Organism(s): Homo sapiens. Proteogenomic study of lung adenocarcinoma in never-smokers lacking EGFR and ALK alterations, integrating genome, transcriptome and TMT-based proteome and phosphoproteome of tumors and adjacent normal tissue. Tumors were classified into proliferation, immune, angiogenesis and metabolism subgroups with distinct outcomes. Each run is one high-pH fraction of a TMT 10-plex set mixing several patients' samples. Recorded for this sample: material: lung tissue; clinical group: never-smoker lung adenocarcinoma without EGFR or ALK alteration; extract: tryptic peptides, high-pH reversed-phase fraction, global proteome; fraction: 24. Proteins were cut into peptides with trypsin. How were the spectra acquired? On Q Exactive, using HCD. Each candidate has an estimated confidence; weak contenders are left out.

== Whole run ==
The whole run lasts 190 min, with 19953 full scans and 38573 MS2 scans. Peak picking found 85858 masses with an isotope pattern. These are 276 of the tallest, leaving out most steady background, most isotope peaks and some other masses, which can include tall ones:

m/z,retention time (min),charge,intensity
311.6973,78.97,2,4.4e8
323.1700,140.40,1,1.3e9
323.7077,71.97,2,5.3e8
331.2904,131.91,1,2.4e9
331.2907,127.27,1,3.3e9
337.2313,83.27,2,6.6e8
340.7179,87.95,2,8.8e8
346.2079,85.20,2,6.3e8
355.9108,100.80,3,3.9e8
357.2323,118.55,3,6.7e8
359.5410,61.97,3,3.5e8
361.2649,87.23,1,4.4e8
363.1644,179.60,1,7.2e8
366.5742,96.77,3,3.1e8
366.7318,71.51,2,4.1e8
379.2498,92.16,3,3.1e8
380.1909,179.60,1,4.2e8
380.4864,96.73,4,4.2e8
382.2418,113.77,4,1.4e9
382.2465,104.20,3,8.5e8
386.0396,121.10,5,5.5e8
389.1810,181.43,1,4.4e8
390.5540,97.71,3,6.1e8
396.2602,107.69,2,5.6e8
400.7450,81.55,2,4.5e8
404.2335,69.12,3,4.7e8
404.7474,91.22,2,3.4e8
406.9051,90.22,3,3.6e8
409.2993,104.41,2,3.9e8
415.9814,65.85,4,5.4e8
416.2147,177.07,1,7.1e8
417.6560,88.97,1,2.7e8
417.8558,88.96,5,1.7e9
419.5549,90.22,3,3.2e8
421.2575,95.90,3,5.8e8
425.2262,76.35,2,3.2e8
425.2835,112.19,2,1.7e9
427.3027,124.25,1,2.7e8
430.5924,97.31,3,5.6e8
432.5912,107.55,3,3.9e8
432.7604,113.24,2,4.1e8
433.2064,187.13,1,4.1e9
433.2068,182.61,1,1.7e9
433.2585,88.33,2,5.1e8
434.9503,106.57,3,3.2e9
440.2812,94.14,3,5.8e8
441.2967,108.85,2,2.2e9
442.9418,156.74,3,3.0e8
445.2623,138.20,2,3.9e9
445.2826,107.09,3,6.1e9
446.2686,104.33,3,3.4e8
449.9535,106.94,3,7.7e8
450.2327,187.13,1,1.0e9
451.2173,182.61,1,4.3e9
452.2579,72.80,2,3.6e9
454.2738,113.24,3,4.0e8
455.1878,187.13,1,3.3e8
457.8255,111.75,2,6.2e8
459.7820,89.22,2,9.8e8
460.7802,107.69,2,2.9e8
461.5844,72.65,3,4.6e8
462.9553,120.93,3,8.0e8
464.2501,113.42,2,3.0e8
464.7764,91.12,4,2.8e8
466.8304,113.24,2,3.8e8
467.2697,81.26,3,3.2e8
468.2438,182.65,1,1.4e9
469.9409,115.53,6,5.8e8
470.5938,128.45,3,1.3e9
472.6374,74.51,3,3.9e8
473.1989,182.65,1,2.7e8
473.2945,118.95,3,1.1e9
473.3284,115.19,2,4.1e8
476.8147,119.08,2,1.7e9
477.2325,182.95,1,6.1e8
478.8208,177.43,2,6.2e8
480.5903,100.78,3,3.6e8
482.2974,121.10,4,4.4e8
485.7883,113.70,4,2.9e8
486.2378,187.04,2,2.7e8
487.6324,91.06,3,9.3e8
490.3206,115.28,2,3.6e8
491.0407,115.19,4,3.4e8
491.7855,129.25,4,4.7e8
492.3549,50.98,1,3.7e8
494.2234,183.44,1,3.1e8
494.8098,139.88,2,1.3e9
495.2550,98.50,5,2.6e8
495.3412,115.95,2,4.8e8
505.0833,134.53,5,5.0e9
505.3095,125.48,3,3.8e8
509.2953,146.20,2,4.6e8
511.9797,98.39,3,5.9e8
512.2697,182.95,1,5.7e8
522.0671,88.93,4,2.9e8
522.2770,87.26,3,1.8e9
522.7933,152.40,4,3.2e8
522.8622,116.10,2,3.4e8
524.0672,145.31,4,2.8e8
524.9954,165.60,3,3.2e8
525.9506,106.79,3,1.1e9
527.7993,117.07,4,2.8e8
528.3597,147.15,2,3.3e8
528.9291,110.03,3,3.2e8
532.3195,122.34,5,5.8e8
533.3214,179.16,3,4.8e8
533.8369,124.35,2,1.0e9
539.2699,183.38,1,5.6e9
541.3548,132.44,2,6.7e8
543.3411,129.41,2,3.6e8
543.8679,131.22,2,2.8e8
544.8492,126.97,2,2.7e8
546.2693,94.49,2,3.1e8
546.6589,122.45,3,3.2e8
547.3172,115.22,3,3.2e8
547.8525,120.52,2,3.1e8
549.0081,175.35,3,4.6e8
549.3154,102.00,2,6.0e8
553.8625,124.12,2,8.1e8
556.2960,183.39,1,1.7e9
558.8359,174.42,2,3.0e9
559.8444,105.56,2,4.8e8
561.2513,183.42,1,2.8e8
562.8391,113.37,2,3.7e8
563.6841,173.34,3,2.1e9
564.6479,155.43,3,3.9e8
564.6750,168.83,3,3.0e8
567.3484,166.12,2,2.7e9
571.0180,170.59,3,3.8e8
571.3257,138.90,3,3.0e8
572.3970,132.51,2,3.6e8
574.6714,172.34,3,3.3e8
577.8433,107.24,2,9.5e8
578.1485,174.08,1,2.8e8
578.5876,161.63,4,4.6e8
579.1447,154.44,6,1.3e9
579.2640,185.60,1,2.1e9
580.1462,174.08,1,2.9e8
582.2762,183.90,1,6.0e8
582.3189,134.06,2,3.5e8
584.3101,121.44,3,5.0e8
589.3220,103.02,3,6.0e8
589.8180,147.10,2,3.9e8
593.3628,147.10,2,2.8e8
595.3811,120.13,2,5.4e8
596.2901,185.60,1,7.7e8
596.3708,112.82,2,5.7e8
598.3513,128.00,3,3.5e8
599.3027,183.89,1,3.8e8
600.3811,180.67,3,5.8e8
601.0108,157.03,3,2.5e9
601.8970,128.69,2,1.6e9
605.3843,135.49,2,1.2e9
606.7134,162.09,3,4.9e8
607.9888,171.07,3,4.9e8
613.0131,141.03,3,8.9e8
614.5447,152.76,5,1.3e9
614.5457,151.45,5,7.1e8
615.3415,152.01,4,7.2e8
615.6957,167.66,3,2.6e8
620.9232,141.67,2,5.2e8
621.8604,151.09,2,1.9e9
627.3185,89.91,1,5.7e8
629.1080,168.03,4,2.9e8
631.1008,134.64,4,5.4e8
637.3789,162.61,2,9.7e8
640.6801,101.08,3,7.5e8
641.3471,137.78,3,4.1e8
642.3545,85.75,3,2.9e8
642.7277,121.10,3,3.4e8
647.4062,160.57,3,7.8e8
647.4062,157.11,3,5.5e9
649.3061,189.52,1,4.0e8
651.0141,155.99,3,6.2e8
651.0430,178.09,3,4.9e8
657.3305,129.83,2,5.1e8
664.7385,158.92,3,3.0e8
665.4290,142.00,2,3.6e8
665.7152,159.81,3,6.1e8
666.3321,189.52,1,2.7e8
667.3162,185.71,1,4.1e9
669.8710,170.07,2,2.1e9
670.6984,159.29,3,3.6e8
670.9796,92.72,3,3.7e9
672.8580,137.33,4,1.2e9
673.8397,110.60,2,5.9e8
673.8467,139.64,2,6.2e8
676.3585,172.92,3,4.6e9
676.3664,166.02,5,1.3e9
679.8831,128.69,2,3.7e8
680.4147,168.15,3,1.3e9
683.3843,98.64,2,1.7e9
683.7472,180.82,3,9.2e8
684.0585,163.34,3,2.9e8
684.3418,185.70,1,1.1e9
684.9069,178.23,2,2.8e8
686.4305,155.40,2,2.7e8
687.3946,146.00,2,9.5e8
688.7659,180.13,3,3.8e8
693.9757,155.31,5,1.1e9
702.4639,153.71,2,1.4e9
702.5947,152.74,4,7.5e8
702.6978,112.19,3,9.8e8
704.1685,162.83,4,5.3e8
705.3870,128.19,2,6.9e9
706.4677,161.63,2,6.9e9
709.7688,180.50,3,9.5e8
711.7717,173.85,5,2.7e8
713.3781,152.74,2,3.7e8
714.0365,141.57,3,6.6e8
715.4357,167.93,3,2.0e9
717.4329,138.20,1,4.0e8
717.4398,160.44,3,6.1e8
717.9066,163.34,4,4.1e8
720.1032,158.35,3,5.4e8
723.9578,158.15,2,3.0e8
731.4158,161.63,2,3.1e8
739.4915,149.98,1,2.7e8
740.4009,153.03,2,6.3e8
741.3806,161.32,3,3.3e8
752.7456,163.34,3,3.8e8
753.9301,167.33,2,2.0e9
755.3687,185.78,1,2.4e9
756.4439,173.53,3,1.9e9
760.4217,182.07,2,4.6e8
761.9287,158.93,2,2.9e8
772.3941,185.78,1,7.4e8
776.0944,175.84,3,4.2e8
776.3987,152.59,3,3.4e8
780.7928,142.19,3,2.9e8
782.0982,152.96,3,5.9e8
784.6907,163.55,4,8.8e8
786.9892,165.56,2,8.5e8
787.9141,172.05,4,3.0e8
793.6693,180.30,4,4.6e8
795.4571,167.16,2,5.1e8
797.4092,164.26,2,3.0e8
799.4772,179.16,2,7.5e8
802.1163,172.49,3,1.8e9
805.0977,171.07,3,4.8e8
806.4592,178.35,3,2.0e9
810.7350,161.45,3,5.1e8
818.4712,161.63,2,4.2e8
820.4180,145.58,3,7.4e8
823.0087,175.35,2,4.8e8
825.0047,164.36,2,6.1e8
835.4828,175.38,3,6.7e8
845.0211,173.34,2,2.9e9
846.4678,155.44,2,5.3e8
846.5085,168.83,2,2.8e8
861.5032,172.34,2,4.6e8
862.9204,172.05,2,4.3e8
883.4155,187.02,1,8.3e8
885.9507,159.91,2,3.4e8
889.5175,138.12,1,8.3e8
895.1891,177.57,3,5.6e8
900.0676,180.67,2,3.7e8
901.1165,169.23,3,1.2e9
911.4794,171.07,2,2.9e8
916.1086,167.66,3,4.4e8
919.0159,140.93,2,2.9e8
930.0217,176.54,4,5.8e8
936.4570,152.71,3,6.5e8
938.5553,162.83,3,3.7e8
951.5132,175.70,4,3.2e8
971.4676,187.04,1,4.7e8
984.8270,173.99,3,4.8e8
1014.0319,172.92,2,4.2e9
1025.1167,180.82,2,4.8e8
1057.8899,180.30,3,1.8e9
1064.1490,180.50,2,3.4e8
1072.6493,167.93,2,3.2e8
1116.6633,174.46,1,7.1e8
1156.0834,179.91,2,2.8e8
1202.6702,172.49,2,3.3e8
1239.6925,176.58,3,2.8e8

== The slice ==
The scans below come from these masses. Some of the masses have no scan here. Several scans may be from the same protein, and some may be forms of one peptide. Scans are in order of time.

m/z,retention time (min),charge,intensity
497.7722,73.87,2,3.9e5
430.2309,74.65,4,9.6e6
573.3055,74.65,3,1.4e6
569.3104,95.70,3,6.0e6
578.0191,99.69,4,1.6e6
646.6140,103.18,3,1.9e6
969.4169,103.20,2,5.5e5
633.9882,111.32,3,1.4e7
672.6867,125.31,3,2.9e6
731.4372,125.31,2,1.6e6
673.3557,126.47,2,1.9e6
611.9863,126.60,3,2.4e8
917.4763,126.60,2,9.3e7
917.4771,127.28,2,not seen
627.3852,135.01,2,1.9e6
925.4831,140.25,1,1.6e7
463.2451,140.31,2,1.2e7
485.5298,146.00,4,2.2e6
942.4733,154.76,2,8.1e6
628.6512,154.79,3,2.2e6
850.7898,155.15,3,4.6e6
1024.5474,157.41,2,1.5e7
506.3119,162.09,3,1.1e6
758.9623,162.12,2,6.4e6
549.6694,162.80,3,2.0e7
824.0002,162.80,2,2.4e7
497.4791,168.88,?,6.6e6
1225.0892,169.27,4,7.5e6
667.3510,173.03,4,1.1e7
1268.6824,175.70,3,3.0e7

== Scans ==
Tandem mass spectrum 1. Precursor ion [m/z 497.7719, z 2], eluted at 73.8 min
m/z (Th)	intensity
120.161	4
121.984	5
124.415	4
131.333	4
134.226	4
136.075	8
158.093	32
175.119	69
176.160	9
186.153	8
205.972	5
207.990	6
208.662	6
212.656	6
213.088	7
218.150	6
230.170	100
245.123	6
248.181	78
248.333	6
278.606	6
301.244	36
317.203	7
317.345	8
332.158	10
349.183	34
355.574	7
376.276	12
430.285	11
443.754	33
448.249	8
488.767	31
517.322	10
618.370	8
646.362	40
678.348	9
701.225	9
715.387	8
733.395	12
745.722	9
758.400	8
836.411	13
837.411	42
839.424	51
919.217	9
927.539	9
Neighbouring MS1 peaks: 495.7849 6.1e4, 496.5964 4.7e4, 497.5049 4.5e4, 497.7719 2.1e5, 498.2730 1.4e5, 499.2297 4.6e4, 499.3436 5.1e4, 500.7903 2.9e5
Peak identities:
175.119 → y1 +R
349.183 → y3 +SS
678.348 → y6 +ISE
317.203 → b1 +[TMT6plex]-S
430.285 → b2 +I
517.322 → b3 +S
646.362 → b4 +E
733.395 → b5 +S
158.093 → y1-NH3
245.123 → y2-NH3
332.158 → y3-NH3
715.387 → b5-H2O
618.370 → a4
488.767 → p-H2O(2+)
230.170 → whole tag
Best hit: [TMT6plex]-SISESSR
Posterior probability: 95%
Protein: Utrophin (UTRN, P46939) (or a close relative)

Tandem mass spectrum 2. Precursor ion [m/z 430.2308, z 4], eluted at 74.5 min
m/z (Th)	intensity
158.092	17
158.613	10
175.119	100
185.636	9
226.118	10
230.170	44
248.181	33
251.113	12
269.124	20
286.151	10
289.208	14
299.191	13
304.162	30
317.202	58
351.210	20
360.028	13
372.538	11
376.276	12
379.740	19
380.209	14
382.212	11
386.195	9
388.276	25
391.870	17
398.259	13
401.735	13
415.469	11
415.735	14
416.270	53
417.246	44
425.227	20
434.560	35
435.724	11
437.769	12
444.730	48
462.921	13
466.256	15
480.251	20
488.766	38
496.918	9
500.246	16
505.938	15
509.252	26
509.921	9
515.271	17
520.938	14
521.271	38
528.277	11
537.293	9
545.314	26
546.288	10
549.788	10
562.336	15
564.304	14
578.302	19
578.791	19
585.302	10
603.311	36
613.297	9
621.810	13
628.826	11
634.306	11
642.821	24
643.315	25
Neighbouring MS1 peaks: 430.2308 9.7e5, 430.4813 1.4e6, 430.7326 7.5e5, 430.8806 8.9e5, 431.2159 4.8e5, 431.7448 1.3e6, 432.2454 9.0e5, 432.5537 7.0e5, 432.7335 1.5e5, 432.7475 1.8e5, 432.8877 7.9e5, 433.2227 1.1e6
Peak identities:
175.119 → y1 +R
304.162 → y2 +E
417.246 → y3 +L
546.288 → y4 +E
603.311 → y5 +G
380.209 → y6(2+) +R
444.730 → y7(2+) +E
509.252 → y8(2+) +E
391.870 → y9(3+) +R
317.202 → b1 +[TMT6plex]-S
416.270 → b2 +V
545.314 → b3 +E
351.210 → b4(2+) +R
415.735 → b5(2+) +E
480.251 → b6(2+) +E
372.538 → b7(3+) +R
434.560 → b9(3+) +GE
515.271 → b11(3+) +LE
158.092 → y1-NH3
286.151 → y2-H2O
528.277 → y4-H2O
585.302 → y5-H2O
435.724 → y7-H2O(2+)
500.246 → y8-H2O(2+)
578.791 → y9-NH3(2+)
643.315 → y10-NH3(2+)
398.259 → b2-H2O
549.788 → b7-NH3(2+)
578.302 → b8-NH3(2+)
642.821 → b9-NH3(2+)
289.208 → a1
388.276 → a2
230.170 → whole tag
Best hit: [TMT6plex]-SVEREERGELER
Posterior probability: 99%
Protein: Utrophin (UTRN, P46939)

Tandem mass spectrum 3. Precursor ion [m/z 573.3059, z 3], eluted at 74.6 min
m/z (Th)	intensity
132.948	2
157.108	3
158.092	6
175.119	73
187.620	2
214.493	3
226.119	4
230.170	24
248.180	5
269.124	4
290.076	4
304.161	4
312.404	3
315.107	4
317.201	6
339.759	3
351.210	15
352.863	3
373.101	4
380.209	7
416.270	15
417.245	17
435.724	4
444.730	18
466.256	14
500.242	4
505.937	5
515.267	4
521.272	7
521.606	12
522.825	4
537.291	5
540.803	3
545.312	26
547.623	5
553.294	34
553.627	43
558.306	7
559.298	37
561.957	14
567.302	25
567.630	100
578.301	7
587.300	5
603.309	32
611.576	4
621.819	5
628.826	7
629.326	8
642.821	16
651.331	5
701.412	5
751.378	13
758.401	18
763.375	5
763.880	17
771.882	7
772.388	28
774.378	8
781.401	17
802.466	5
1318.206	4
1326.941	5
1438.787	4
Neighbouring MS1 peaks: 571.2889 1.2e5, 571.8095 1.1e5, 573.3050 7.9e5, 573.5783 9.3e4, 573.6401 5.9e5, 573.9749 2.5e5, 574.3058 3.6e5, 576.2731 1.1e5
Same neutral mass as scan 2, in a different charge state and at about the same time. The peaks in common include scan 2's b3, b4(2+), y1, y2, y3, y5, y6(2+) and y7(2+).
Peak identities:
175.119 → y1 +R
304.161 → y2 +E
417.245 → y3 +L
603.309 → y5 +GE
380.209 → y6(2+) +R
444.730 → y7(2+) +E
587.300 → y9(2+) +RE
317.201 → b1 +[TMT6plex]-S
416.270 → b2 +V
545.312 → b3 +E
701.412 → b4 +R
351.210 → b4(2+)
558.306 → b7(2+) +EER
651.331 → b9(2+) +GE
157.108 → y1-H2O
158.092 → y1-NH3
435.724 → y7-H2O(2+)
500.242 → y8-H2O(2+)
578.301 → b8-NH3(2+)
642.821 → b9-NH3(2+)
763.880 → b11-NH3(2+)
567.302 → p-H2O(3+)
567.630 → p-NH3(3+)
230.170 → whole tag
Best hit: [TMT6plex]-SVEREERGELER
Posterior probability: 99%
Protein: Utrophin (UTRN, P46939)

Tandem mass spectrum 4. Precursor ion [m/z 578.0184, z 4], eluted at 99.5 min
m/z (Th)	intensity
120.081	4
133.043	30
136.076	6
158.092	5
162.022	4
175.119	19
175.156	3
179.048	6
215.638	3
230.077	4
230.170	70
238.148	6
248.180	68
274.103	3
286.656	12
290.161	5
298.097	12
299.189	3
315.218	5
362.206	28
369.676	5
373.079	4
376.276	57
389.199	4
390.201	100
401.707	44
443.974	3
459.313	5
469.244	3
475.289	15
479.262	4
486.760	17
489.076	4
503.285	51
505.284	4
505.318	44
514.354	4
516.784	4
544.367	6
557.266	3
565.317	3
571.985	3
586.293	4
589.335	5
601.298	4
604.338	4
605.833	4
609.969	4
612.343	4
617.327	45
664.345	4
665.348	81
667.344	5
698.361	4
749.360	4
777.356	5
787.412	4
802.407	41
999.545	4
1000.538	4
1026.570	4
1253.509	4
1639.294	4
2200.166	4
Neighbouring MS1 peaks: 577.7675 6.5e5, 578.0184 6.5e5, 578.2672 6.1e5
Peak identities:
376.276 → y1 +K[TMT6plex]
505.318 → y2 +E
665.348 → y3 +C[Carbamidomethyl]
802.407 → y4 +H
401.707 → y4(2+)
486.760 → y6(2+) +GI
390.201 → b1 +[TMT6plex]-C[Carbamidomethyl]
503.285 → b2 +L
617.327 → b3 +N
777.356 → b4 +C[Carbamidomethyl]
362.206 → a1
475.289 → a2
589.335 → a3
749.360 → a4
230.077 → int. ND
274.103 → int. TDG
298.097 → int. HC[Carbamidomethyl]
133.043 → Imm-C(cam)
230.170 → whole tag
Best hit: [TMT6plex]-C[Carbamidomethyl]LNC[Carbamidomethyl]NDNTDGIHC[Carbamidomethyl]EK[TMT6plex] with an M+1 precursor
Posterior probability: 95%
Protein: Laminin subunit gamma-2 (LAMC2, Q13753)

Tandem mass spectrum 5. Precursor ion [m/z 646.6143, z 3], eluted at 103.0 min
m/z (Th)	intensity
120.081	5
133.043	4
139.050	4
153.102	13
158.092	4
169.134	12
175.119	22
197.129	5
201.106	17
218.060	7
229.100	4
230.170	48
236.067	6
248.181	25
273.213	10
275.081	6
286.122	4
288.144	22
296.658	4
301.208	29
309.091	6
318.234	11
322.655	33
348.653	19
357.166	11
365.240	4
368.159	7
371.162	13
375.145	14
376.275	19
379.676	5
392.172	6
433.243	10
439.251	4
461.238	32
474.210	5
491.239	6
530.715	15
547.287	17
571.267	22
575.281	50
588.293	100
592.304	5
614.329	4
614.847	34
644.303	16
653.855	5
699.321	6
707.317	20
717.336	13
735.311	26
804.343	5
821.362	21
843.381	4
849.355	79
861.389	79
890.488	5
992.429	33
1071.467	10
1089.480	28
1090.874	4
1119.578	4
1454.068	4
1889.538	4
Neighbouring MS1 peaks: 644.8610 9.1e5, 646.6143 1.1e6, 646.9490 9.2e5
Peak identities:
175.119 → y1 +R
392.172 → y3 +GC[Carbamidomethyl]
491.239 → y4 +V
588.293 → y5 +P
717.336 → y6 +E
861.389 → y8 +GS
992.429 → y9 +M
1089.480 → y10 +P
301.208 → b1 +[TMT6plex]-A
461.238 → b2 +C[Carbamidomethyl]
575.281 → b3 +N
735.311 → b4 +C[Carbamidomethyl]
849.355 → b5 +N
158.092 → y1-NH3
375.145 → y3-NH3
474.210 → y4-NH3
571.267 → y5-NH3
699.321 → y6-H2O
843.381 → y8-H2O
1071.467 → y10-H2O
273.213 → a1
433.243 → a2
547.287 → a3
707.317 → a4
821.362 → a5
169.134 → int. PV-CO
197.129 → int. PV
201.106 → int. PM-CO
218.060 → int. GC[Carbamidomethyl]
229.100 → int. PM
275.081 → int. C[Carbamidomethyl]N
286.122 → int. PMG
133.043 → Imm-C(cam)
230.170 → whole tag
Best hit: [TMT6plex]-AC[Carbamidomethyl]NC[Carbamidomethyl]NPMGSEPVGC[Carbamidomethyl]R
Posterior probability: 99%
Protein: Laminin subunit gamma-2 (LAMC2, Q13753)

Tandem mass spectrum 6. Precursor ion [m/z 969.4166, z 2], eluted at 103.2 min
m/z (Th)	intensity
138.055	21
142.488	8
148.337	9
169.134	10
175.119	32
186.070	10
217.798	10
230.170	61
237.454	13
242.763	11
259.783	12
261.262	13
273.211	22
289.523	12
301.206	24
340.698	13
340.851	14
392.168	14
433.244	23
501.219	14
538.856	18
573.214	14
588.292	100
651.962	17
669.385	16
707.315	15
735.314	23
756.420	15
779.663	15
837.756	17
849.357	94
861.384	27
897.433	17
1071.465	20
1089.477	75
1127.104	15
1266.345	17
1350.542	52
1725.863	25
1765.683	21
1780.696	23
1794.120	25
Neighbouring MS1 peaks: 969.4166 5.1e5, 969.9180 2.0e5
Same neutral mass as scan 5, at another charge and at about the same time. Shared peaks include scan 5's b1, b4, b5, y1, y3, y5, y8 and y10.
Peak identities:
175.119 → y1 +R
392.168 → y3 +GC[Carbamidomethyl]
588.292 → y5 +PV
861.384 → y8 +GSE
1089.477 → y10 +PM
301.206 → b1 +[TMT6plex]-A
735.314 → b4 +C[Carbamidomethyl]NC[Carbamidomethyl]
849.357 → b5 +N
1350.542 → b10
1071.465 → y10-H2O
273.211 → a1
433.244 → a2
707.315 → a4
230.170 → whole tag
Best hit: [TMT6plex]-AC[Carbamidomethyl]NC[Carbamidomethyl]NPMGSEPVGC[Carbamidomethyl]R
Posterior probability: 99%
Protein: Laminin subunit gamma-2 (LAMC2, Q13753)

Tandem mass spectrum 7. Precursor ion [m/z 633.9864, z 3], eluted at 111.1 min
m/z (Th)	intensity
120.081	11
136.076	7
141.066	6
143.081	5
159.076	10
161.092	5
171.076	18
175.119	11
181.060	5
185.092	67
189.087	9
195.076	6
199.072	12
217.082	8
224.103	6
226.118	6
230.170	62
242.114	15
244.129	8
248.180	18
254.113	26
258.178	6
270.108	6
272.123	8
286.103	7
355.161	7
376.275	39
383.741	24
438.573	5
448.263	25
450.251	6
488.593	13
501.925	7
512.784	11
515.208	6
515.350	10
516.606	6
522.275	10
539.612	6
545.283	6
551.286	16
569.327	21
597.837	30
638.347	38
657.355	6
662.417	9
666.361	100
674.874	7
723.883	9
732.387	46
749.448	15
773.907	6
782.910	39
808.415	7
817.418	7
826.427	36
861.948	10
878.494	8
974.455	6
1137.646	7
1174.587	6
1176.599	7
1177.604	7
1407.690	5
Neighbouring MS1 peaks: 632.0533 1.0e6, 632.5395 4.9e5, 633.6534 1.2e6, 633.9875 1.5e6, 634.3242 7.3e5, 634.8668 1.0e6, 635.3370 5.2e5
Peak identities:
376.275 → y1 +K[TMT6plex]
383.741 → y4(2+) +SFR
448.263 → y5(2+) +E
512.784 → y6(2+) +E
1137.646 → y7 +L
569.327 → y7(2+)
597.837 → y8(2+) +G
185.092 → b2 +[Acetyl]-AA
272.123 → b3 +S
515.350 → y2-NH3
258.178 → y2-NH3(2+)
662.417 → y3-NH3
749.448 → y4-NH3
878.494 → y5-NH3
254.113 → b3-H2O
355.161 → b4-H2O
244.129 → a3
120.081 → Imm-F
230.170 → whole tag
Best hit: [Acetyl]-AASTDM[Oxidation]AGLEESFRK[TMT6plex]
Posterior probability: 90%
Protein: Tubulin polymerization-promoting protein family member 3 (TPPP3, Q9BW30)

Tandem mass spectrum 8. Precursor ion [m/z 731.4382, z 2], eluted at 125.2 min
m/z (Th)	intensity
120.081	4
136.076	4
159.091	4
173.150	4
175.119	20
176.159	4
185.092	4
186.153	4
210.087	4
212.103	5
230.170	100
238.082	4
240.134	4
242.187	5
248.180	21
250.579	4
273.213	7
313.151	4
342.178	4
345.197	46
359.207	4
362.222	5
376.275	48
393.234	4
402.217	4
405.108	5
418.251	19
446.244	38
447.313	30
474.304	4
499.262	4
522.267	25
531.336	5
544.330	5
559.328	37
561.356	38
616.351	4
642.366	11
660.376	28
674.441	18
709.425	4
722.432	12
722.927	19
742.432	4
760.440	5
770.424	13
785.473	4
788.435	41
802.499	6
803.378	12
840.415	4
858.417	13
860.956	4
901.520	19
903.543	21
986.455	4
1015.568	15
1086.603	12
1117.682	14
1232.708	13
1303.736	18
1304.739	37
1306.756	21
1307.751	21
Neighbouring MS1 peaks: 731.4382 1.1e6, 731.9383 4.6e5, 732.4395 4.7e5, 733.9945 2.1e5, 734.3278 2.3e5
Peak identities:
376.275 → y1 +K[TMT6plex]
447.313 → y2 +A
561.356 → y3 +N
674.441 → y4 +L
802.499 → y5 +Q
903.543 → y6 +T
1117.682 → y8 +TL
345.197 → b1 +[TMT6plex]-D
446.244 → b2 +T
559.328 → b3 +L
660.376 → b4 +T
788.435 → b5 +Q
901.520 → b6 +L
1015.568 → b7 +N
1086.603 → b8 +A
544.330 → y3-NH3
785.473 → y5-NH3
642.366 → b4-H2O
770.424 → b5-H2O
418.251 → a2
531.336 → a3
760.440 → a5
722.432 → p-H2O(2+)
722.927 → p-NH3(2+)
230.170 → whole tag
Best hit: [TMT6plex]-DTLTQLNAK[TMT6plex]
Posterior probability: 99%
Protein: Utrophin (UTRN, P46939)

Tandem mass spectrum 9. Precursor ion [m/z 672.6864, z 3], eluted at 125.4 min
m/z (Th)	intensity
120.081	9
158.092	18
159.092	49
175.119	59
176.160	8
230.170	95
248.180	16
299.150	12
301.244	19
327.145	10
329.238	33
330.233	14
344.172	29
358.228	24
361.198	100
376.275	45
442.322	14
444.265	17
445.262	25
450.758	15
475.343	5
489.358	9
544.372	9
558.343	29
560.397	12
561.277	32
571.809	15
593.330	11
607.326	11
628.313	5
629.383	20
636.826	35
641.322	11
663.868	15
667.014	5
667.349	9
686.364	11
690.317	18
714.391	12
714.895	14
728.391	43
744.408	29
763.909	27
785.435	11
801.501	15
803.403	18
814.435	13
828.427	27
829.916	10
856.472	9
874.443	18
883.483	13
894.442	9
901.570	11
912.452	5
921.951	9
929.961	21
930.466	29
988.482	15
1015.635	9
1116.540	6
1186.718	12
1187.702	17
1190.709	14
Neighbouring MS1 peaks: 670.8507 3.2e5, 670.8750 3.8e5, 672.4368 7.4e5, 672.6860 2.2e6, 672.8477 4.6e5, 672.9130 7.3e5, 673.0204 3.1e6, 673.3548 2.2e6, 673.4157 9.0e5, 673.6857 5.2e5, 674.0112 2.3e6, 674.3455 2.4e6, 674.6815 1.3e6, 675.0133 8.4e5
Peak identities:
175.119 → y1 +R
361.198 → y2 +W
561.277 → y4 +AE
690.317 → y5 +E
803.403 → y6 +L
874.443 → y7 +A
988.482 → y8 +N
1116.540 → y9 +Q
636.826 → y10(2+) +R
829.916 → y14(2+)
358.228 → b1 +[TMT6plex]-Q
445.262 → b2 +S
558.343 → b3 +I
629.383 → b4 +A
744.408 → b5 +D
450.758 → b6(2+) +R
571.809 → b8(2+) +QN
607.326 → b9(2+) +A
663.868 → b10(2+) +L
728.391 → b11(2+) +E
763.909 → b12(2+) +A
828.427 → b13(2+) +E
158.092 → y1-NH3
344.172 → y2-NH3
628.313 → y10-NH3(2+)
883.483 → b6-NH3
330.233 → a1
667.014 → p-NH3(3+)
159.092 → Imm-W
230.170 → whole tag
667.349 → p-NH3(3+) isotope
Best hit: [TMT6plex]-QSIADRQNALEAEWR
Posterior probability: 99%
Protein: Utrophin (UTRN, P46939)

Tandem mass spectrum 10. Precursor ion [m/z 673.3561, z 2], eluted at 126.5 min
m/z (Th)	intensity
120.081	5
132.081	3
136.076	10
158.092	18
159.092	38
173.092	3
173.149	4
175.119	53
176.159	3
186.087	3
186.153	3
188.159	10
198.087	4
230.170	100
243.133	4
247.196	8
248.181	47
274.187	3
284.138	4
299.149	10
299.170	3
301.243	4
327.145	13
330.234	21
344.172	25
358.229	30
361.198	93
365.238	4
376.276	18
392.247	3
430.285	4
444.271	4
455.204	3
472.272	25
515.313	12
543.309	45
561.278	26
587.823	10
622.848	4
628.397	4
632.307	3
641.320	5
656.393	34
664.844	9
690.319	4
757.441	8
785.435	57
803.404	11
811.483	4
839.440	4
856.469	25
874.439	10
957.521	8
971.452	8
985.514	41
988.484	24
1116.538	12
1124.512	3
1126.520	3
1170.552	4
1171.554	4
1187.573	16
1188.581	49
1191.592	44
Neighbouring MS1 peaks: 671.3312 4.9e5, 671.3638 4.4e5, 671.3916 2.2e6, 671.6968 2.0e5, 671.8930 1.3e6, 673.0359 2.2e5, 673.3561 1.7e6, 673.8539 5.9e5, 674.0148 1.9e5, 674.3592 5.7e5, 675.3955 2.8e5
Against scan 9, the neutral mass is about 670.34 Da lighter. Recurring here: scan 9's b1, y1, y2, y4, y5, y6, y7 and y8.
Peak identities:
175.119 → y1 +R
361.198 → y2 +W
561.278 → y4 +AE
690.319 → y5 +E
803.404 → y6 +L
874.439 → y7 +A
988.484 → y8 +N
358.229 → b1 +[TMT6plex]-Q
472.272 → b2 +N
543.309 → b3 +A
656.393 → b4 +L
785.435 → b5 +E
856.469 → b6 +A
985.514 → b7 +E
158.092 → y1-NH3
344.172 → y2-NH3
971.452 → y8-NH3
839.440 → b6-NH3
330.234 → a1
444.271 → a2
515.313 → a3
628.397 → a4
757.441 → a5
957.521 → a7
664.844 → p-NH3(2+)
186.087 → int. NA
243.133 → int. LE
299.170 → int. NAL
159.092 → Imm-W
230.170 → whole tag
Best hit: [TMT6plex]-QNALEAEWR
Posterior probability: 99%
Protein: Utrophin (UTRN, P46939)

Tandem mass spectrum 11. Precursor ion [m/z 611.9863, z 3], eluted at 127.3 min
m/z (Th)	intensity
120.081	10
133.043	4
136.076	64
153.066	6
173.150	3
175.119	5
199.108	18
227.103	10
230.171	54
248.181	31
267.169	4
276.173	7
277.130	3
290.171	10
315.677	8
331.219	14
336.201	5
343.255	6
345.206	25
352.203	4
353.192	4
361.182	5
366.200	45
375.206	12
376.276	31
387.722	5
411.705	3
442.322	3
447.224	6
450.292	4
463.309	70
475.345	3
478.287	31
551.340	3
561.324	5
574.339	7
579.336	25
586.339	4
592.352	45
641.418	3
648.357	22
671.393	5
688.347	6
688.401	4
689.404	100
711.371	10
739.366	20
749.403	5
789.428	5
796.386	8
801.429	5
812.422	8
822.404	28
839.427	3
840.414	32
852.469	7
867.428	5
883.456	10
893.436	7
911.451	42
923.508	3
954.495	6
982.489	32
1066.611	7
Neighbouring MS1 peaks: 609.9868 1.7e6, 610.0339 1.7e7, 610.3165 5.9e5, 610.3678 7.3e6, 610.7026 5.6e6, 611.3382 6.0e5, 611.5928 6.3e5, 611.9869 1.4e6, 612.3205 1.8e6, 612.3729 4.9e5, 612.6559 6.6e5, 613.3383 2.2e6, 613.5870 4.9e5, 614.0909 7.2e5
Peak identities:
376.276 → y1 +K[TMT6plex]
463.309 → y2 +S
592.352 → y3 +E
689.404 → y4 +P
345.206 → y4(2+)
852.469 → y5 +Y
923.508 → y6 +A
331.219 → b1 +[TMT6plex]-T
478.287 → b2 +F
579.336 → b3 +T
739.366 → b4 +C[Carbamidomethyl]
840.414 → b5 +T
911.451 → b6 +A
982.489 → b7 +A
574.339 → y3-H2O
671.393 → y4-H2O
336.201 → y4-H2O(2+)
561.324 → b3-H2O
822.404 → b5-H2O
893.436 → b6-H2O
450.292 → a2
551.340 → a3
711.371 → a4
812.422 → a5
883.456 → a6
954.495 → a7
199.108 → int. PE-CO
227.103 → int. PE
120.081 → Imm-F
133.043 → Imm-C(cam)
136.076 → Imm-Y
230.171 → whole tag
Best hit: [TMT6plex]-TFTC[Carbamidomethyl]TAAYPESK[TMT6plex]
Posterior probability: 99%
Protein: Immunoglobulin heavy constant alpha 1 (IGHA1, P01876)

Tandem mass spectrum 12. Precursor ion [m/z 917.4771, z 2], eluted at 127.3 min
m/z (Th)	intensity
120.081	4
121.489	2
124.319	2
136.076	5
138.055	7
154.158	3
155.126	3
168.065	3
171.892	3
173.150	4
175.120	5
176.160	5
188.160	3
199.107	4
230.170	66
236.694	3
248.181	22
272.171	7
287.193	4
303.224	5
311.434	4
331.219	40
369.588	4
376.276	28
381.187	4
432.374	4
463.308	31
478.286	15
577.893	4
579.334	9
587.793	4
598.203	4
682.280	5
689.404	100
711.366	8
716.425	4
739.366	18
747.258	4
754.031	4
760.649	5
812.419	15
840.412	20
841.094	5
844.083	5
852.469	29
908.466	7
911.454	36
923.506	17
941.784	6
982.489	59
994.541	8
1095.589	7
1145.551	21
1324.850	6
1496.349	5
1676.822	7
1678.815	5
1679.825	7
Same neutral mass as scan 11, in a different charge state and at about the same time. The peaks in common include scan 11's b5, b6, b7, y1, y2, y4, y5 and y6.
Peak identities:
376.276 → y1 +K[TMT6plex]
463.308 → y2 +S
689.404 → y4 +PE
852.469 → y5 +Y
923.506 → y6 +A
994.541 → y7 +A
1095.589 → y8 +T
331.219 → b1 +[TMT6plex]-T
478.286 → b2 +F
579.334 → b3 +T
739.366 → b4 +C[Carbamidomethyl]
840.412 → b5 +T
911.454 → b6 +A
982.489 → b7 +A
1145.551 → b8 +Y
303.224 → a1
711.366 → a4
812.419 → a5
908.466 → p-H2O(2+)
120.081 → Imm-F
136.076 → Imm-Y
230.170 → whole tag
Best hit: [TMT6plex]-TFTC[Carbamidomethyl]TAAYPESK[TMT6plex]
Posterior probability: 99%
Protein: Immunoglobulin heavy constant alpha 1 (IGHA1, P01876)

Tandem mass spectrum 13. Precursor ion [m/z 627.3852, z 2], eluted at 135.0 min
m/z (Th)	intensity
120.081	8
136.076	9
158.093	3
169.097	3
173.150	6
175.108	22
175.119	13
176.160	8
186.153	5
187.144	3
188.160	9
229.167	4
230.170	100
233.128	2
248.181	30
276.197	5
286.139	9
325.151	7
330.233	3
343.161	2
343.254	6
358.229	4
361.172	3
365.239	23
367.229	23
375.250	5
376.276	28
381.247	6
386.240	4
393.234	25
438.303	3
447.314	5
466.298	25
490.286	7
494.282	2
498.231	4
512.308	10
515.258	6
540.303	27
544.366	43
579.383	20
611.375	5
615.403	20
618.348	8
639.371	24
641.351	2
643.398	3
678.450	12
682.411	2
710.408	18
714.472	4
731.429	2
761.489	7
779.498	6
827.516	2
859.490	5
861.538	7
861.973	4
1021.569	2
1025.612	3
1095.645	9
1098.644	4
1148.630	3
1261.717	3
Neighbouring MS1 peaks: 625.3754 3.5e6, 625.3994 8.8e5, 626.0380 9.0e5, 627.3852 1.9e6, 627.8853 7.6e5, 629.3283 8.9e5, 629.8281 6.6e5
Peak identities:
376.276 → y1 +K[TMT6plex]
447.314 → y2 +A
544.366 → y3 +P
615.403 → y4 +A
714.472 → y5 +V
861.538 → y6 +F
393.234 → b1 +[TMT6plex]-Y
540.303 → b2 +F
639.371 → b3 +V
710.408 → b4 +A
365.239 → a1
512.308 → a2
611.375 → a3
682.411 → a4
120.081 → Imm-F
136.076 → Imm-Y
230.170 → whole tag
Best hit: [TMT6plex]-YFVAPAK[TMT6plex]
Posterior probability: 99%
Protein: Laminin subunit gamma-2 (LAMC2, Q13753)

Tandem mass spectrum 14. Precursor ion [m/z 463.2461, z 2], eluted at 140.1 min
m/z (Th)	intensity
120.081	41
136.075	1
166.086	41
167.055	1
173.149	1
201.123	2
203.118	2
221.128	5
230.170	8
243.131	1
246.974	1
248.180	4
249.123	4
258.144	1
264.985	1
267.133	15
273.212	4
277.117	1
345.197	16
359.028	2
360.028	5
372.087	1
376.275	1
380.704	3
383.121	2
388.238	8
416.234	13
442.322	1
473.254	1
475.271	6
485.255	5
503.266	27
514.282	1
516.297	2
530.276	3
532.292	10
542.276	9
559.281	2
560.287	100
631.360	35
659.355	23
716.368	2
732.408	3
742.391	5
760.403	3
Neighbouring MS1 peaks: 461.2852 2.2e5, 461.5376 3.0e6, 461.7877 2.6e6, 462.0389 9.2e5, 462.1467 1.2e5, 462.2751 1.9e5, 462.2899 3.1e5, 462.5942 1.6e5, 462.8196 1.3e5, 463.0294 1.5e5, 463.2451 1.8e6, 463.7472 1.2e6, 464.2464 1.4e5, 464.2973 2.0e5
Peak identities:
166.086 → y1 +F
267.133 → y2 +T
345.197 → b1 +[TMT6plex]-D
416.234 → b2 +A
503.266 → b3 +S
560.287 → b4 +G
659.355 → b5 +V
760.403 → b6 +T
249.123 → y2-H2O
485.255 → b3-H2O
542.276 → b4-H2O
742.391 → b6-H2O
388.238 → a2
475.271 → a3
532.292 → a4
631.360 → a5
732.408 → a6
201.123 → int. VT
258.144 → int. GVT
120.081 → Imm-F
230.170 → whole tag
Best hit: [TMT6plex]-DASGVTF
Posterior probability: 99%
Protein: Immunoglobulin heavy constant alpha 1 (IGHA1, P01876)

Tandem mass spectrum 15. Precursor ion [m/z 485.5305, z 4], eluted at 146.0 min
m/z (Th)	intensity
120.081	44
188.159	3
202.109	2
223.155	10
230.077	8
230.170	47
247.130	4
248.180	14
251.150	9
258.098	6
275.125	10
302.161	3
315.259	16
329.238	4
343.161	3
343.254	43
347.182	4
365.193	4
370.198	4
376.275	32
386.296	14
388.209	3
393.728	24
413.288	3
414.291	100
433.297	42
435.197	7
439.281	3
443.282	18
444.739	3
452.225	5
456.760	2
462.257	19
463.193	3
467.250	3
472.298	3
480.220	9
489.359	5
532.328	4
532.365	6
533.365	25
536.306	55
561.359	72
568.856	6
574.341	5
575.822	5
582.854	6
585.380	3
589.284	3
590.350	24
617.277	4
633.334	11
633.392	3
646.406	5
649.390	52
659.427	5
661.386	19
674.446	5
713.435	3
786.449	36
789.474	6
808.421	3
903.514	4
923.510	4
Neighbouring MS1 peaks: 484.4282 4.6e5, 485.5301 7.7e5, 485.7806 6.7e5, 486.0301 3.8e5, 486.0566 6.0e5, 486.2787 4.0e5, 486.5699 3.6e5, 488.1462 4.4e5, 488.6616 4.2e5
Peak identities:
376.275 → y1 +K[TMT6plex]
536.306 → y2 +C[Carbamidomethyl]
649.390 → y3 +L
786.449 → y4 +H
393.728 → y4(2+)
923.510 → y5 +H
462.257 → y5(2+)
575.822 → y7(2+) +NL
633.334 → y8(2+) +D
343.254 → b1 +[TMT6plex]-L
414.291 → b2 +A
561.359 → b3 +F
674.446 → b4 +I
789.474 → b5 +D
903.514 → b6 +N
315.259 → a1
386.296 → a2
533.365 → a3
223.155 → int. LH-CO
230.077 → int. DN
247.130 → int. HH-CO
251.150 → int. LH
275.125 → int. HH
343.161 → int. IDN
365.193 → int. NLH
388.209 → int. LHH
480.220 → int. DNLH
120.081 → Imm-F
230.170 → whole tag
Best hit: [TMT6plex]-LAFIDNLHHLC[Carbamidomethyl]K[TMT6plex]
Posterior probability: 99%
Protein: Serine/threonine-protein kinase ATR (ATR, Q13535)

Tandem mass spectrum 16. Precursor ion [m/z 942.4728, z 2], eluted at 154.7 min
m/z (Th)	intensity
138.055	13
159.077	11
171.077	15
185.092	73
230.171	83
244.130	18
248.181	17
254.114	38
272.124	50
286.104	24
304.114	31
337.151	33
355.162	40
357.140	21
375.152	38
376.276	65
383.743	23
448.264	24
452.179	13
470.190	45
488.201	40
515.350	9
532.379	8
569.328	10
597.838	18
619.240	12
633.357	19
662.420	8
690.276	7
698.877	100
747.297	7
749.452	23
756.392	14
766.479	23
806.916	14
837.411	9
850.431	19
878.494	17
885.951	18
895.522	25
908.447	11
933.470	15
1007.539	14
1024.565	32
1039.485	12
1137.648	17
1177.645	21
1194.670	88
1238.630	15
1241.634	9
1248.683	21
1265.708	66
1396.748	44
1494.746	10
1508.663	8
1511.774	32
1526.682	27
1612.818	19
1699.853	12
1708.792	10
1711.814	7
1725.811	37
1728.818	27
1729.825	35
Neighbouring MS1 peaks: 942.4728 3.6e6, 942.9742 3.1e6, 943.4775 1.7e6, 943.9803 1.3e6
Against scan 7, this peptide measures about 16.01 Da lighter. The peaks in common include scan 7's b2, b3, y1, y7, y7(2+) and y8(2+).
Peak identities:
376.276 → y1 +K[TMT6plex]
532.379 → y2 +R
766.479 → y4 +SF
895.522 → y5 +E
1024.565 → y6 +E
1137.648 → y7 +L
569.328 → y7(2+)
1194.670 → y8 +G
597.838 → y8(2+)
1265.708 → y9 +A
633.357 → y9(2+)
1396.748 → y10 +M
698.877 → y10(2+)
1511.774 → y11 +D
756.392 → y11(2+)
1612.818 → y12 +T
806.916 → y12(2+)
1699.853 → y13 +S
850.431 → y13(2+)
885.951 → y14(2+) +A
185.092 → b2 +[Acetyl]-AA
272.124 → b3 +S
488.201 → b5 +TD
619.240 → b6 +M
690.276 → b7 +A
747.297 → b8 +G
1508.663 → b14
515.350 → y2-NH3
662.420 → y3-NH3
749.452 → y4-NH3
878.494 → y5-NH3
1007.539 → y6-NH3
1177.645 → y8-NH3
1248.683 → y9-NH3
1494.746 → y11-NH3
254.114 → b3-H2O
355.162 → b4-H2O
470.190 → b5-H2O
244.130 → a3
933.470 → p-H2O(2+)
159.077 → int. AS
286.104 → int. STD-H2O
304.114 → int. STD
375.152 → int. ASTD
230.171 → whole tag
Best hit: [Acetyl]-AASTDMAGLEESFRK[TMT6plex]
Posterior probability: 99%
Protein: Tubulin polymerization-promoting protein family member 3 (TPPP3, Q9BW30)

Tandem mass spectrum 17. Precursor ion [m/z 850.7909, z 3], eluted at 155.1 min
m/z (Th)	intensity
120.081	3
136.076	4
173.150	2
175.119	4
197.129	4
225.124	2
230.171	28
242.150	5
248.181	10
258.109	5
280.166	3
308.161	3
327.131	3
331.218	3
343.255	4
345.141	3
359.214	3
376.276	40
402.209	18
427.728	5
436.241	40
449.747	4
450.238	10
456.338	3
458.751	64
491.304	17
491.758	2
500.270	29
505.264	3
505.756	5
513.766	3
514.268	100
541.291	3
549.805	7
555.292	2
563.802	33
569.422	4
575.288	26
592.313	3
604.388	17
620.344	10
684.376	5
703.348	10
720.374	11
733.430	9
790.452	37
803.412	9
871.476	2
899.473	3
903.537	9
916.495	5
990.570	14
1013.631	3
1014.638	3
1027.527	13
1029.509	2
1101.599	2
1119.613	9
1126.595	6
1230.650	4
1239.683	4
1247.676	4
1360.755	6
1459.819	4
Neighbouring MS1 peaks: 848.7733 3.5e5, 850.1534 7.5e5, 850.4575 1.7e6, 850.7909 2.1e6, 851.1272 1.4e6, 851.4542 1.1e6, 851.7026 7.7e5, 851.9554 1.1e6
Peak identities:
376.276 → y1 +K[TMT6plex]
491.304 → y2 +D
604.388 → y3 +L
733.430 → y4 +E
790.452 → y5 +G
903.537 → y6 +L
990.570 → y7 +S
1119.613 → y8 +E
1247.676 → y9 +Q
1360.755 → y10 +L
1459.819 → y11 +V
359.214 → b1 +[TMT6plex]-E
575.288 → b3 +TD
703.348 → b4 +Q
1101.599 → y8-H2O
1230.650 → y9-NH3
899.473 → b6-CH4SO
1027.527 → b7-CH4SO
1126.595 → b8-CH4SO
1239.683 → b9-CH4SO
331.218 → a1
327.131 → int. TDQ-H2O
345.141 → int. TDQ
230.171 → whole tag
Best hit: [TMT6plex]-ETDQM[Oxidation]LQVLQESLGELDK[TMT6plex]
Posterior probability: 90%
Protein: Utrophin (UTRN, P46939)

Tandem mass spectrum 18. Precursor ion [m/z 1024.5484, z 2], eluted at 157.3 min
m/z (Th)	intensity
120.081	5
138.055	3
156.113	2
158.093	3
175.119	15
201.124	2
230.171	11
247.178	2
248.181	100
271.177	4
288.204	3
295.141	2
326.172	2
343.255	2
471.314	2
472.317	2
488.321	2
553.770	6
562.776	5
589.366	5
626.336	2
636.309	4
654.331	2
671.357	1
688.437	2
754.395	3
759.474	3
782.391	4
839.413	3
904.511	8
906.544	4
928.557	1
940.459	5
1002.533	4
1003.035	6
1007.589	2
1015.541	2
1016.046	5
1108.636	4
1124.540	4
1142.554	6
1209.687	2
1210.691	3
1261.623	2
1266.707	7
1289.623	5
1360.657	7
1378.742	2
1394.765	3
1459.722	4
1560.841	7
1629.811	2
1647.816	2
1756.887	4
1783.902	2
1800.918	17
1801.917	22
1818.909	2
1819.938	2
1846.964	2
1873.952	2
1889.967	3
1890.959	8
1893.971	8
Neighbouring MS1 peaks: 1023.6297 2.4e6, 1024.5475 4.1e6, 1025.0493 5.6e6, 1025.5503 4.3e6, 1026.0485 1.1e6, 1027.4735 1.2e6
Peak identities:
175.119 → y1 +R
288.204 → y2 +L
488.321 → y4 +SI
589.366 → y5 +T
688.437 → y6 +V
759.474 → y7 +A
906.544 → y8 +F
1007.589 → y9 +T
1108.636 → y10 +T
1209.687 → y11 +T
1266.707 → y12 +G
1394.765 → y13 +Q
654.331 → b4
782.391 → b5 +Q
839.413 → b6 +G
940.459 → b7 +T
1142.554 → b9 +TT
1289.623 → b10 +F
1360.657 → b11 +A
1459.722 → b12 +V
1647.816 → b14 +TS
158.093 → y1-NH3
271.177 → y2-NH3
1560.841 → y15-H2O
1124.540 → b9-H2O
1629.811 → b14-H2O
626.336 → a4
754.395 → a5
1261.623 → a10
1015.541 → p-H2O(2+)
120.081 → Imm-F
230.171 → whole tag
1016.046 → p-H2O(2+) isotope
1210.691 → y11 isotope
Best hit: [TMT6plex]-Q[Ammonia-loss]EPSQGTTTFAVTSILR
Posterior probability: 70%
Protein: Immunoglobulin heavy constant alpha 1 (IGHA1, P01876), if the peptide is right

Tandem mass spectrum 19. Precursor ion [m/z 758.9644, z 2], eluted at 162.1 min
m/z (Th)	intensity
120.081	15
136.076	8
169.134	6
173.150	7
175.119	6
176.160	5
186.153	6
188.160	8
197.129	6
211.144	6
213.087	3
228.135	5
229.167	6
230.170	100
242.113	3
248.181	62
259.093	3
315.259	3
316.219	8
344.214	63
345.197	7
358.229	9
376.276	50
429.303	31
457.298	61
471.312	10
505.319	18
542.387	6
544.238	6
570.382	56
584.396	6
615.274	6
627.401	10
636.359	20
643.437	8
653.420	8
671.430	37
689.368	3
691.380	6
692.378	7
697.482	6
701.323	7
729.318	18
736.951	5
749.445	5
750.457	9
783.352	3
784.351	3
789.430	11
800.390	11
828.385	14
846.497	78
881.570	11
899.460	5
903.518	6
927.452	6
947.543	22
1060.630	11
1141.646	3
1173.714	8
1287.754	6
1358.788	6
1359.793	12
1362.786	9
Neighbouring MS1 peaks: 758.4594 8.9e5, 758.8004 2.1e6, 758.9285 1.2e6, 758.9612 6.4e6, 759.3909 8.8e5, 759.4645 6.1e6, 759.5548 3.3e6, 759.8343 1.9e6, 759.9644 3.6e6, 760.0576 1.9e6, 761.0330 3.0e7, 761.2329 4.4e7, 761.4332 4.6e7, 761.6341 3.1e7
Peak identities:
376.276 → y1 +K[TMT6plex]
505.319 → y2 +E
636.359 → y3 +M
749.445 → y4 +L
846.497 → y5 +P
947.543 → y6 +T
1060.630 → y7 +L
1173.714 → y8 +L
344.214 → b1 +[TMT6plex]-N
457.298 → b2 +L
570.382 → b3 +L
671.430 → b4 +T
881.570 → b6 +PL
1141.646 → b8 +ME
653.420 → b4-H2O
316.219 → a1
429.303 → a2
542.387 → a3
643.437 → a4
750.457 → p-NH3(2+)
211.144 → int. PL
230.170 → whole tag
Best hit: [TMT6plex]-NLLTPLMEK[TMT6plex]
Posterior probability: 99%
Protein: Exportin-T (XPOT, O43592)

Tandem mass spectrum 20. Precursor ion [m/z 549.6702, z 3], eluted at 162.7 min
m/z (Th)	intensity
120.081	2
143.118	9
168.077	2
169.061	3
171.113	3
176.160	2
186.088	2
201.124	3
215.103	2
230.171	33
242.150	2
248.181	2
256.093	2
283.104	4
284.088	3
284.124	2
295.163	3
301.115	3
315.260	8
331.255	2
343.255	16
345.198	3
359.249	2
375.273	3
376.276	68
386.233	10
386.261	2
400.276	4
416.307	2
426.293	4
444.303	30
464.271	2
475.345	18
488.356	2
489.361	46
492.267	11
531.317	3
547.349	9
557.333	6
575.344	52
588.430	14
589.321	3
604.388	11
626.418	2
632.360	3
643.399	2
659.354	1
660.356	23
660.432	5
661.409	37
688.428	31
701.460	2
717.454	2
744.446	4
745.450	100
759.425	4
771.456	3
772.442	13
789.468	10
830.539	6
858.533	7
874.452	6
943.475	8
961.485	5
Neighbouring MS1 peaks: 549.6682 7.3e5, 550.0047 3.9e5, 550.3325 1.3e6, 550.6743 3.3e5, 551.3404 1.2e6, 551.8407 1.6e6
Peak identities:
376.276 → y1 +K[TMT6plex]
489.361 → y2 +L
604.388 → y3 +D
661.409 → y4 +G
789.468 → y5 +Q
343.255 → b1 +[TMT6plex]-I
444.303 → b2 +T
575.344 → b3 +M
688.428 → b4 +L
745.450 → b5 +G
858.533 → b6 +I
359.249 → y1-NH3
643.399 → y4-H2O
771.456 → y5-H2O
772.442 → y5-NH3
386.233 → y5-H2O(2+)
426.293 → b2-H2O
557.333 → b3-H2O
315.260 → a1
416.307 → a2
547.349 → a3
660.432 → a4
717.454 → a5
830.539 → a6
143.118 → int. LG-CO
171.113 → int. LG
186.088 → int. QG
242.150 → int. IQ
301.115 → int. QGD
230.171 → whole tag
Best hit: [TMT6plex]-ITMLGIQGDLK[TMT6plex]
Posterior probability: 99%
Protein: Tissue alpha-L-fucosidase (FUCA1, P04066)

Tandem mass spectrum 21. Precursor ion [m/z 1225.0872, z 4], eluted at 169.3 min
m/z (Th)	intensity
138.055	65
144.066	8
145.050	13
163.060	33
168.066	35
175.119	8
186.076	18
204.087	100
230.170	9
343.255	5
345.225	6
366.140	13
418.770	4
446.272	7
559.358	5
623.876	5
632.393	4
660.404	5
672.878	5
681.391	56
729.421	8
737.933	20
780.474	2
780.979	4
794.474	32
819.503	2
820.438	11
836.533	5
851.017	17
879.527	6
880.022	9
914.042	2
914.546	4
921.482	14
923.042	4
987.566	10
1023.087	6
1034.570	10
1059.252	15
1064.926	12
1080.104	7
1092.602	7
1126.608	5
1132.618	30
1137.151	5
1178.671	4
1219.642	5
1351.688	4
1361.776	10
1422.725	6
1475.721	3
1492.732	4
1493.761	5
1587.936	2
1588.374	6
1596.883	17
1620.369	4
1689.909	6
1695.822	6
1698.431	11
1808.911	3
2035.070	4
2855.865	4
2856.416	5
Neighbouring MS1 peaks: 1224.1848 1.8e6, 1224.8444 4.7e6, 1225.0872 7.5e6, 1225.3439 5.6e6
Peak identities:
175.119 → y1 +R
345.225 → y3 +GL
446.272 → y4 +T
559.358 → y5 +L
660.404 → y6 +T
820.438 → y7 +C[Carbamidomethyl]
921.482 → y8 +T
1034.570 → y9 +L
1219.642 → y11 +AN
1492.732 → y14 +GSE
343.255 → b1 +[TMT6plex]-L
836.533 → b5
418.770 → b5(2+)
623.876 → b9(2+)
1361.776 → b10 +D
681.391 → b10(2+)
737.933 → b11(2+) +L
1587.936 → b12 +L
794.474 → b12(2+)
851.017 → b13(2+) +L
879.527 → b14(2+) +G
923.042 → b15(2+) +S
987.566 → b16(2+) +E
1023.087 → b17(2+) +A
1080.104 → b18(2+) +N
1475.721 → y14-NH3
819.503 → b5-NH3
672.878 → b10-NH3(2+)
729.421 → b11-NH3(2+)
914.042 → b15-H2O(2+)
138.055 → ox HexNAc fragment
144.066 → ox HexNAc fragment
168.066 → ox HexNAc-2H2O
186.076 → ox HexNAc-H2O
204.087 → ox HexNAc
366.140 → ox HexHexNAc
1064.926 → Y0(3+)
1132.618 → Y1(3+)
1596.883 → Y0(2+)
1698.431 → Y1(2+)
230.170 → whole tag
880.022 → b14(2+) isotope
914.546 → b15-H2O(2+) isotope
Best hit: [TMT6plex]-LSLHRPALEDLLLGSEAN[Glycan:HexNAc2Hex8]LTC[Carbamidomethyl]TLTGLR with an M+2 precursor
Posterior probability: 90%
Protein: Immunoglobulin heavy constant alpha 1 (IGHA1, P01876) (or a close relative)

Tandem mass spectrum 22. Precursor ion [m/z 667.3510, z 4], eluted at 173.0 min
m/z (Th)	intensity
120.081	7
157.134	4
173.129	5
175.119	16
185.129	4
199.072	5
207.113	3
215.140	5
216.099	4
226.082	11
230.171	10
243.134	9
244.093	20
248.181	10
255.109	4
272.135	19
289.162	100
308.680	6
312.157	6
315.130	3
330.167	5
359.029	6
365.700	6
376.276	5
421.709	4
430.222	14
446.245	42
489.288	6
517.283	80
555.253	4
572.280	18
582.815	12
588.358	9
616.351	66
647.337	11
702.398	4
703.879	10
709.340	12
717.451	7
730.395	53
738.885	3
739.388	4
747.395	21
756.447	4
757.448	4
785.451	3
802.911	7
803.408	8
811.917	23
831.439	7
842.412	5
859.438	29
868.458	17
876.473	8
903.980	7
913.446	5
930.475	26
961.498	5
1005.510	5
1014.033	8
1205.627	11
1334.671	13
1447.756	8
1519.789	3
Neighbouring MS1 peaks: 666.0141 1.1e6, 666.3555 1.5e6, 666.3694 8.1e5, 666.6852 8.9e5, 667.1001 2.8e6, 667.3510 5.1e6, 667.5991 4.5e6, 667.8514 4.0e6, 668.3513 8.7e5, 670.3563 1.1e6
Peak identities:
175.119 → y1 +R
289.162 → y2 +N
572.280 → y5 +PAD
709.340 → y6 +H
582.815 → y10(2+)
647.337 → y11(2+) +E
703.879 → y12(2+) +L
747.395 → y13(2+) +S
811.917 → y14(2+) +E
868.458 → y15(2+) +L
903.980 → y16(2+) +A
446.245 → b2 +[TMT6plex]-TD
517.283 → b3 +A
616.351 → b4 +V
730.395 → b5 +N
859.438 → b6 +E
930.475 → b7 +A
272.135 → y2-NH3
555.253 → y5-NH3
961.498 → y8-NH3
738.885 → y13-NH3(2+)
802.911 → y14-H2O(2+)
803.408 → y14-NH3(2+)
842.412 → b6-NH3
913.446 → b7-NH3
489.288 → a3
588.358 → a4
702.398 → a5
831.439 → a6
157.134 → int. AL-CO
185.129 → int. AL
215.140 → int. LE-CO
216.099 → int. NE-CO
226.082 → int. NE-H2O
243.134 → int. LE
244.093 → int. NE
312.157 → int. LES-H2O
315.130 → int. NEA
330.167 → int. LES
230.171 → whole tag
739.388 → y13-NH3(2+) isotope
Best hit: [TMT6plex]-TDAVNEALESLESVLRHPADNR with an M+1 precursor
Posterior probability: 99%
Protein: Utrophin (UTRN, P46939)

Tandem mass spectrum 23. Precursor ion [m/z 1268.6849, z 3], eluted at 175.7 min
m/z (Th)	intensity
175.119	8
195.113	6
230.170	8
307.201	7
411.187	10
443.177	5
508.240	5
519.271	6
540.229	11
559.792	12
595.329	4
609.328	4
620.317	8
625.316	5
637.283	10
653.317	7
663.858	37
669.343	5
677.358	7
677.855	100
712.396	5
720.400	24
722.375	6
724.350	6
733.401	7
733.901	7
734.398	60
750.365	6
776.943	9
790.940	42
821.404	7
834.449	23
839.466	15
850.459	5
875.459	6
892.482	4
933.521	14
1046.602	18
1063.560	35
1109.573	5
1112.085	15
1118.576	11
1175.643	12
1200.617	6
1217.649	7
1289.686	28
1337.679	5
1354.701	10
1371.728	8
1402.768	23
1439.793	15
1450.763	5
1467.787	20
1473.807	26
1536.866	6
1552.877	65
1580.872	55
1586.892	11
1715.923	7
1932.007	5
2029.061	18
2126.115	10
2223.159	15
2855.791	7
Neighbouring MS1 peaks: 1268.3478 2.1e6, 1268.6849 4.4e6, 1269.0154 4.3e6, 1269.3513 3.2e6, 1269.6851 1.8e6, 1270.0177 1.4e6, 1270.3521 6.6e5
Peak identities:
175.119 → y1 +R
519.271 → y4 +C[Carbamidomethyl]LA
620.317 → y5 +T
733.401 → y6 +L
834.449 → y7 +T
933.521 → y8 +V
1046.602 → y9 +L
1175.643 → y10 +E
1289.686 → y11 +N
1402.768 → y12 +L
1473.807 → y13 +A
1586.892 → y14 +L
1715.923 → y15 +E
1932.007 → y17 +SE
2029.061 → y18 +P
2126.115 → y19 +P
1063.560 → y19(2+)
2223.159 → y20 +P
1112.085 → y20(2+)
892.482 → b6
1118.576 → b8 +PE
559.792 → b8(2+)
1217.649 → b9 +V
609.328 → b9(2+)
1354.701 → b10 +H
677.855 → b10(2+)
1467.787 → b11 +L
734.398 → b11(2+)
1580.872 → b12 +L
790.940 → b12(2+)
839.466 → b13(2+) +P
875.459 → b6-NH3
1200.617 → b9-NH3
1337.679 → b10-NH3
669.343 → b10-NH3(2+)
1450.763 → b11-NH3
1439.793 → a11
1552.877 → a12
195.113 → int. PP
411.187 → int. PPSE
443.177 → int. PSEE
508.240 → int. PPPSE
540.229 → int. PPSEE
637.283 → int. PPPSEE
653.317 → int. PPSEEL
230.170 → whole tag
Best hit: [TMT6plex]-SGNTFRPEVHLLPPPSEELALNELVTLTC[Carbamidomethyl]LAR with an M+1 precursor
Posterior probability: 99%
Protein: Immunoglobulin heavy constant alpha 1 (IGHA1, P01876) (or a close relative)

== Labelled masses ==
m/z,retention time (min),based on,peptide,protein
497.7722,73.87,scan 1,[TMT6plex]-SISESSR,UTRN (or a close relative)
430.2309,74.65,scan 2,[TMT6plex]-SVEREERGELER,UTRN
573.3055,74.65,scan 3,[TMT6plex]-SVEREERGELER,UTRN
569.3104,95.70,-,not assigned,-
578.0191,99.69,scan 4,[TMT6plex]-C[Carbamidomethyl]LNC[Carbamidomethyl]NDNTDGIHC[Carbamidomethyl]EK[TMT6plex] with an M+1 precursor,LAMC2
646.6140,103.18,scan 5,[TMT6plex]-AC[Carbamidomethyl]NC[Carbamidomethyl]NPMGSEPVGC[Carbamidomethyl]R,LAMC2
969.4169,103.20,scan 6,[TMT6plex]-AC[Carbamidomethyl]NC[Carbamidomethyl]NPMGSEPVGC[Carbamidomethyl]R,LAMC2
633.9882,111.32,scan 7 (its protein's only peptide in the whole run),[Acetyl]-AASTDM[Oxidation]AGLEESFRK[TMT6plex],TPPP3 (rests on one peptide)
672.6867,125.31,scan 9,[TMT6plex]-QSIADRQNALEAEWR,UTRN
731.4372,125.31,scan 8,[TMT6plex]-DTLTQLNAK[TMT6plex],UTRN
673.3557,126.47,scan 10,[TMT6plex]-QNALEAEWR,UTRN
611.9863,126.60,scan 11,[TMT6plex]-TFTC[Carbamidomethyl]TAAYPESK[TMT6plex],IGHA1
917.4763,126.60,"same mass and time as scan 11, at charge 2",[TMT6plex]-TFTC[Carbamidomethyl]TAAYPESK[TMT6plex],IGHA1
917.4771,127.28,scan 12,[TMT6plex]-TFTC[Carbamidomethyl]TAAYPESK[TMT6plex],IGHA1
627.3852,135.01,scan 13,[TMT6plex]-YFVAPAK[TMT6plex],LAMC2
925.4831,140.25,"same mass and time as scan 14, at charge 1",[TMT6plex]-DASGVTF,IGHA1
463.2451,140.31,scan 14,[TMT6plex]-DASGVTF,IGHA1
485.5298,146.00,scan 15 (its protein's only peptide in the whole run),[TMT6plex]-LAFIDNLHHLC[Carbamidomethyl]K[TMT6plex],ATR (rests on one peptide)
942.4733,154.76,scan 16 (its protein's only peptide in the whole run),[Acetyl]-AASTDMAGLEESFRK[TMT6plex],TPPP3 (rests on one peptide)
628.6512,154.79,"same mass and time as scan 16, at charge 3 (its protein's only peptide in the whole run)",[Acetyl]-AASTDMAGLEESFRK[TMT6plex],TPPP3 (rests on one peptide)
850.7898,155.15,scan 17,[TMT6plex]-ETDQM[Oxidation]LQVLQESLGELDK[TMT6plex],UTRN
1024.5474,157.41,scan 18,[TMT6plex]-Q[Ammonia-loss]EPSQGTTTFAVTSILR (uncertain),"IGHA1, if the peptide is right"
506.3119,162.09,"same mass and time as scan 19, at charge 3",[TMT6plex]-NLLTPLMEK[TMT6plex],XPOT
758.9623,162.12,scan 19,[TMT6plex]-NLLTPLMEK[TMT6plex],XPOT
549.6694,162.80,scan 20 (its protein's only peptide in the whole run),[TMT6plex]-ITMLGIQGDLK[TMT6plex],FUCA1 (rests on one peptide)
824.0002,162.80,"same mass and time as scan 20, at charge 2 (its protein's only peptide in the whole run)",[TMT6plex]-ITMLGIQGDLK[TMT6plex],FUCA1 (rests on one peptide)
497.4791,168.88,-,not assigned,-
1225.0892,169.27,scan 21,[TMT6plex]-LSLHRPALEDLLLGSEAN[Glycan:HexNAc2Hex8]LTC[Carbamidomethyl]TLTGLR with an M+2 precursor,IGHA1 (or a close relative)
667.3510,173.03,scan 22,[TMT6plex]-TDAVNEALESLESVLRHPADNR with an M+1 precursor,UTRN
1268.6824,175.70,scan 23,[TMT6plex]-SGNTFRPEVHLLPPPSEELALNELVTLTC[Carbamidomethyl]LAR with an M+1 precursor,IGHA1 (or a close relative)

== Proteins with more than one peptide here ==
- Scans 1, 2, 3, 8, 9, 10, 17 and 22: 7 peptides of Utrophin (UTRN, P46939). These scans cover residues 825-831, 1266-1287, 1341-1358, 1948-1956, 2429-2443 and 3254-3265 of its 3433 residues. 1 of the peptides could also come from a close relative.
- Scans 4, 5, 6 and 13: 3 peptides of Laminin subunit gamma-2 (LAMC2, Q13753). These scans cover residues 53-67, 250-256 and 572-586 of its 1193 residues.
- Scans 11, 12, 14, 21 and 23: 4 peptides of Immunoglobulin heavy constant alpha 1 (IGHA1, P01876). These scans cover residues 127-160, 201-212 and 222-253 of its 398 residues. 2 of the peptides could also come from a close relative. Scan 18 may belong here too.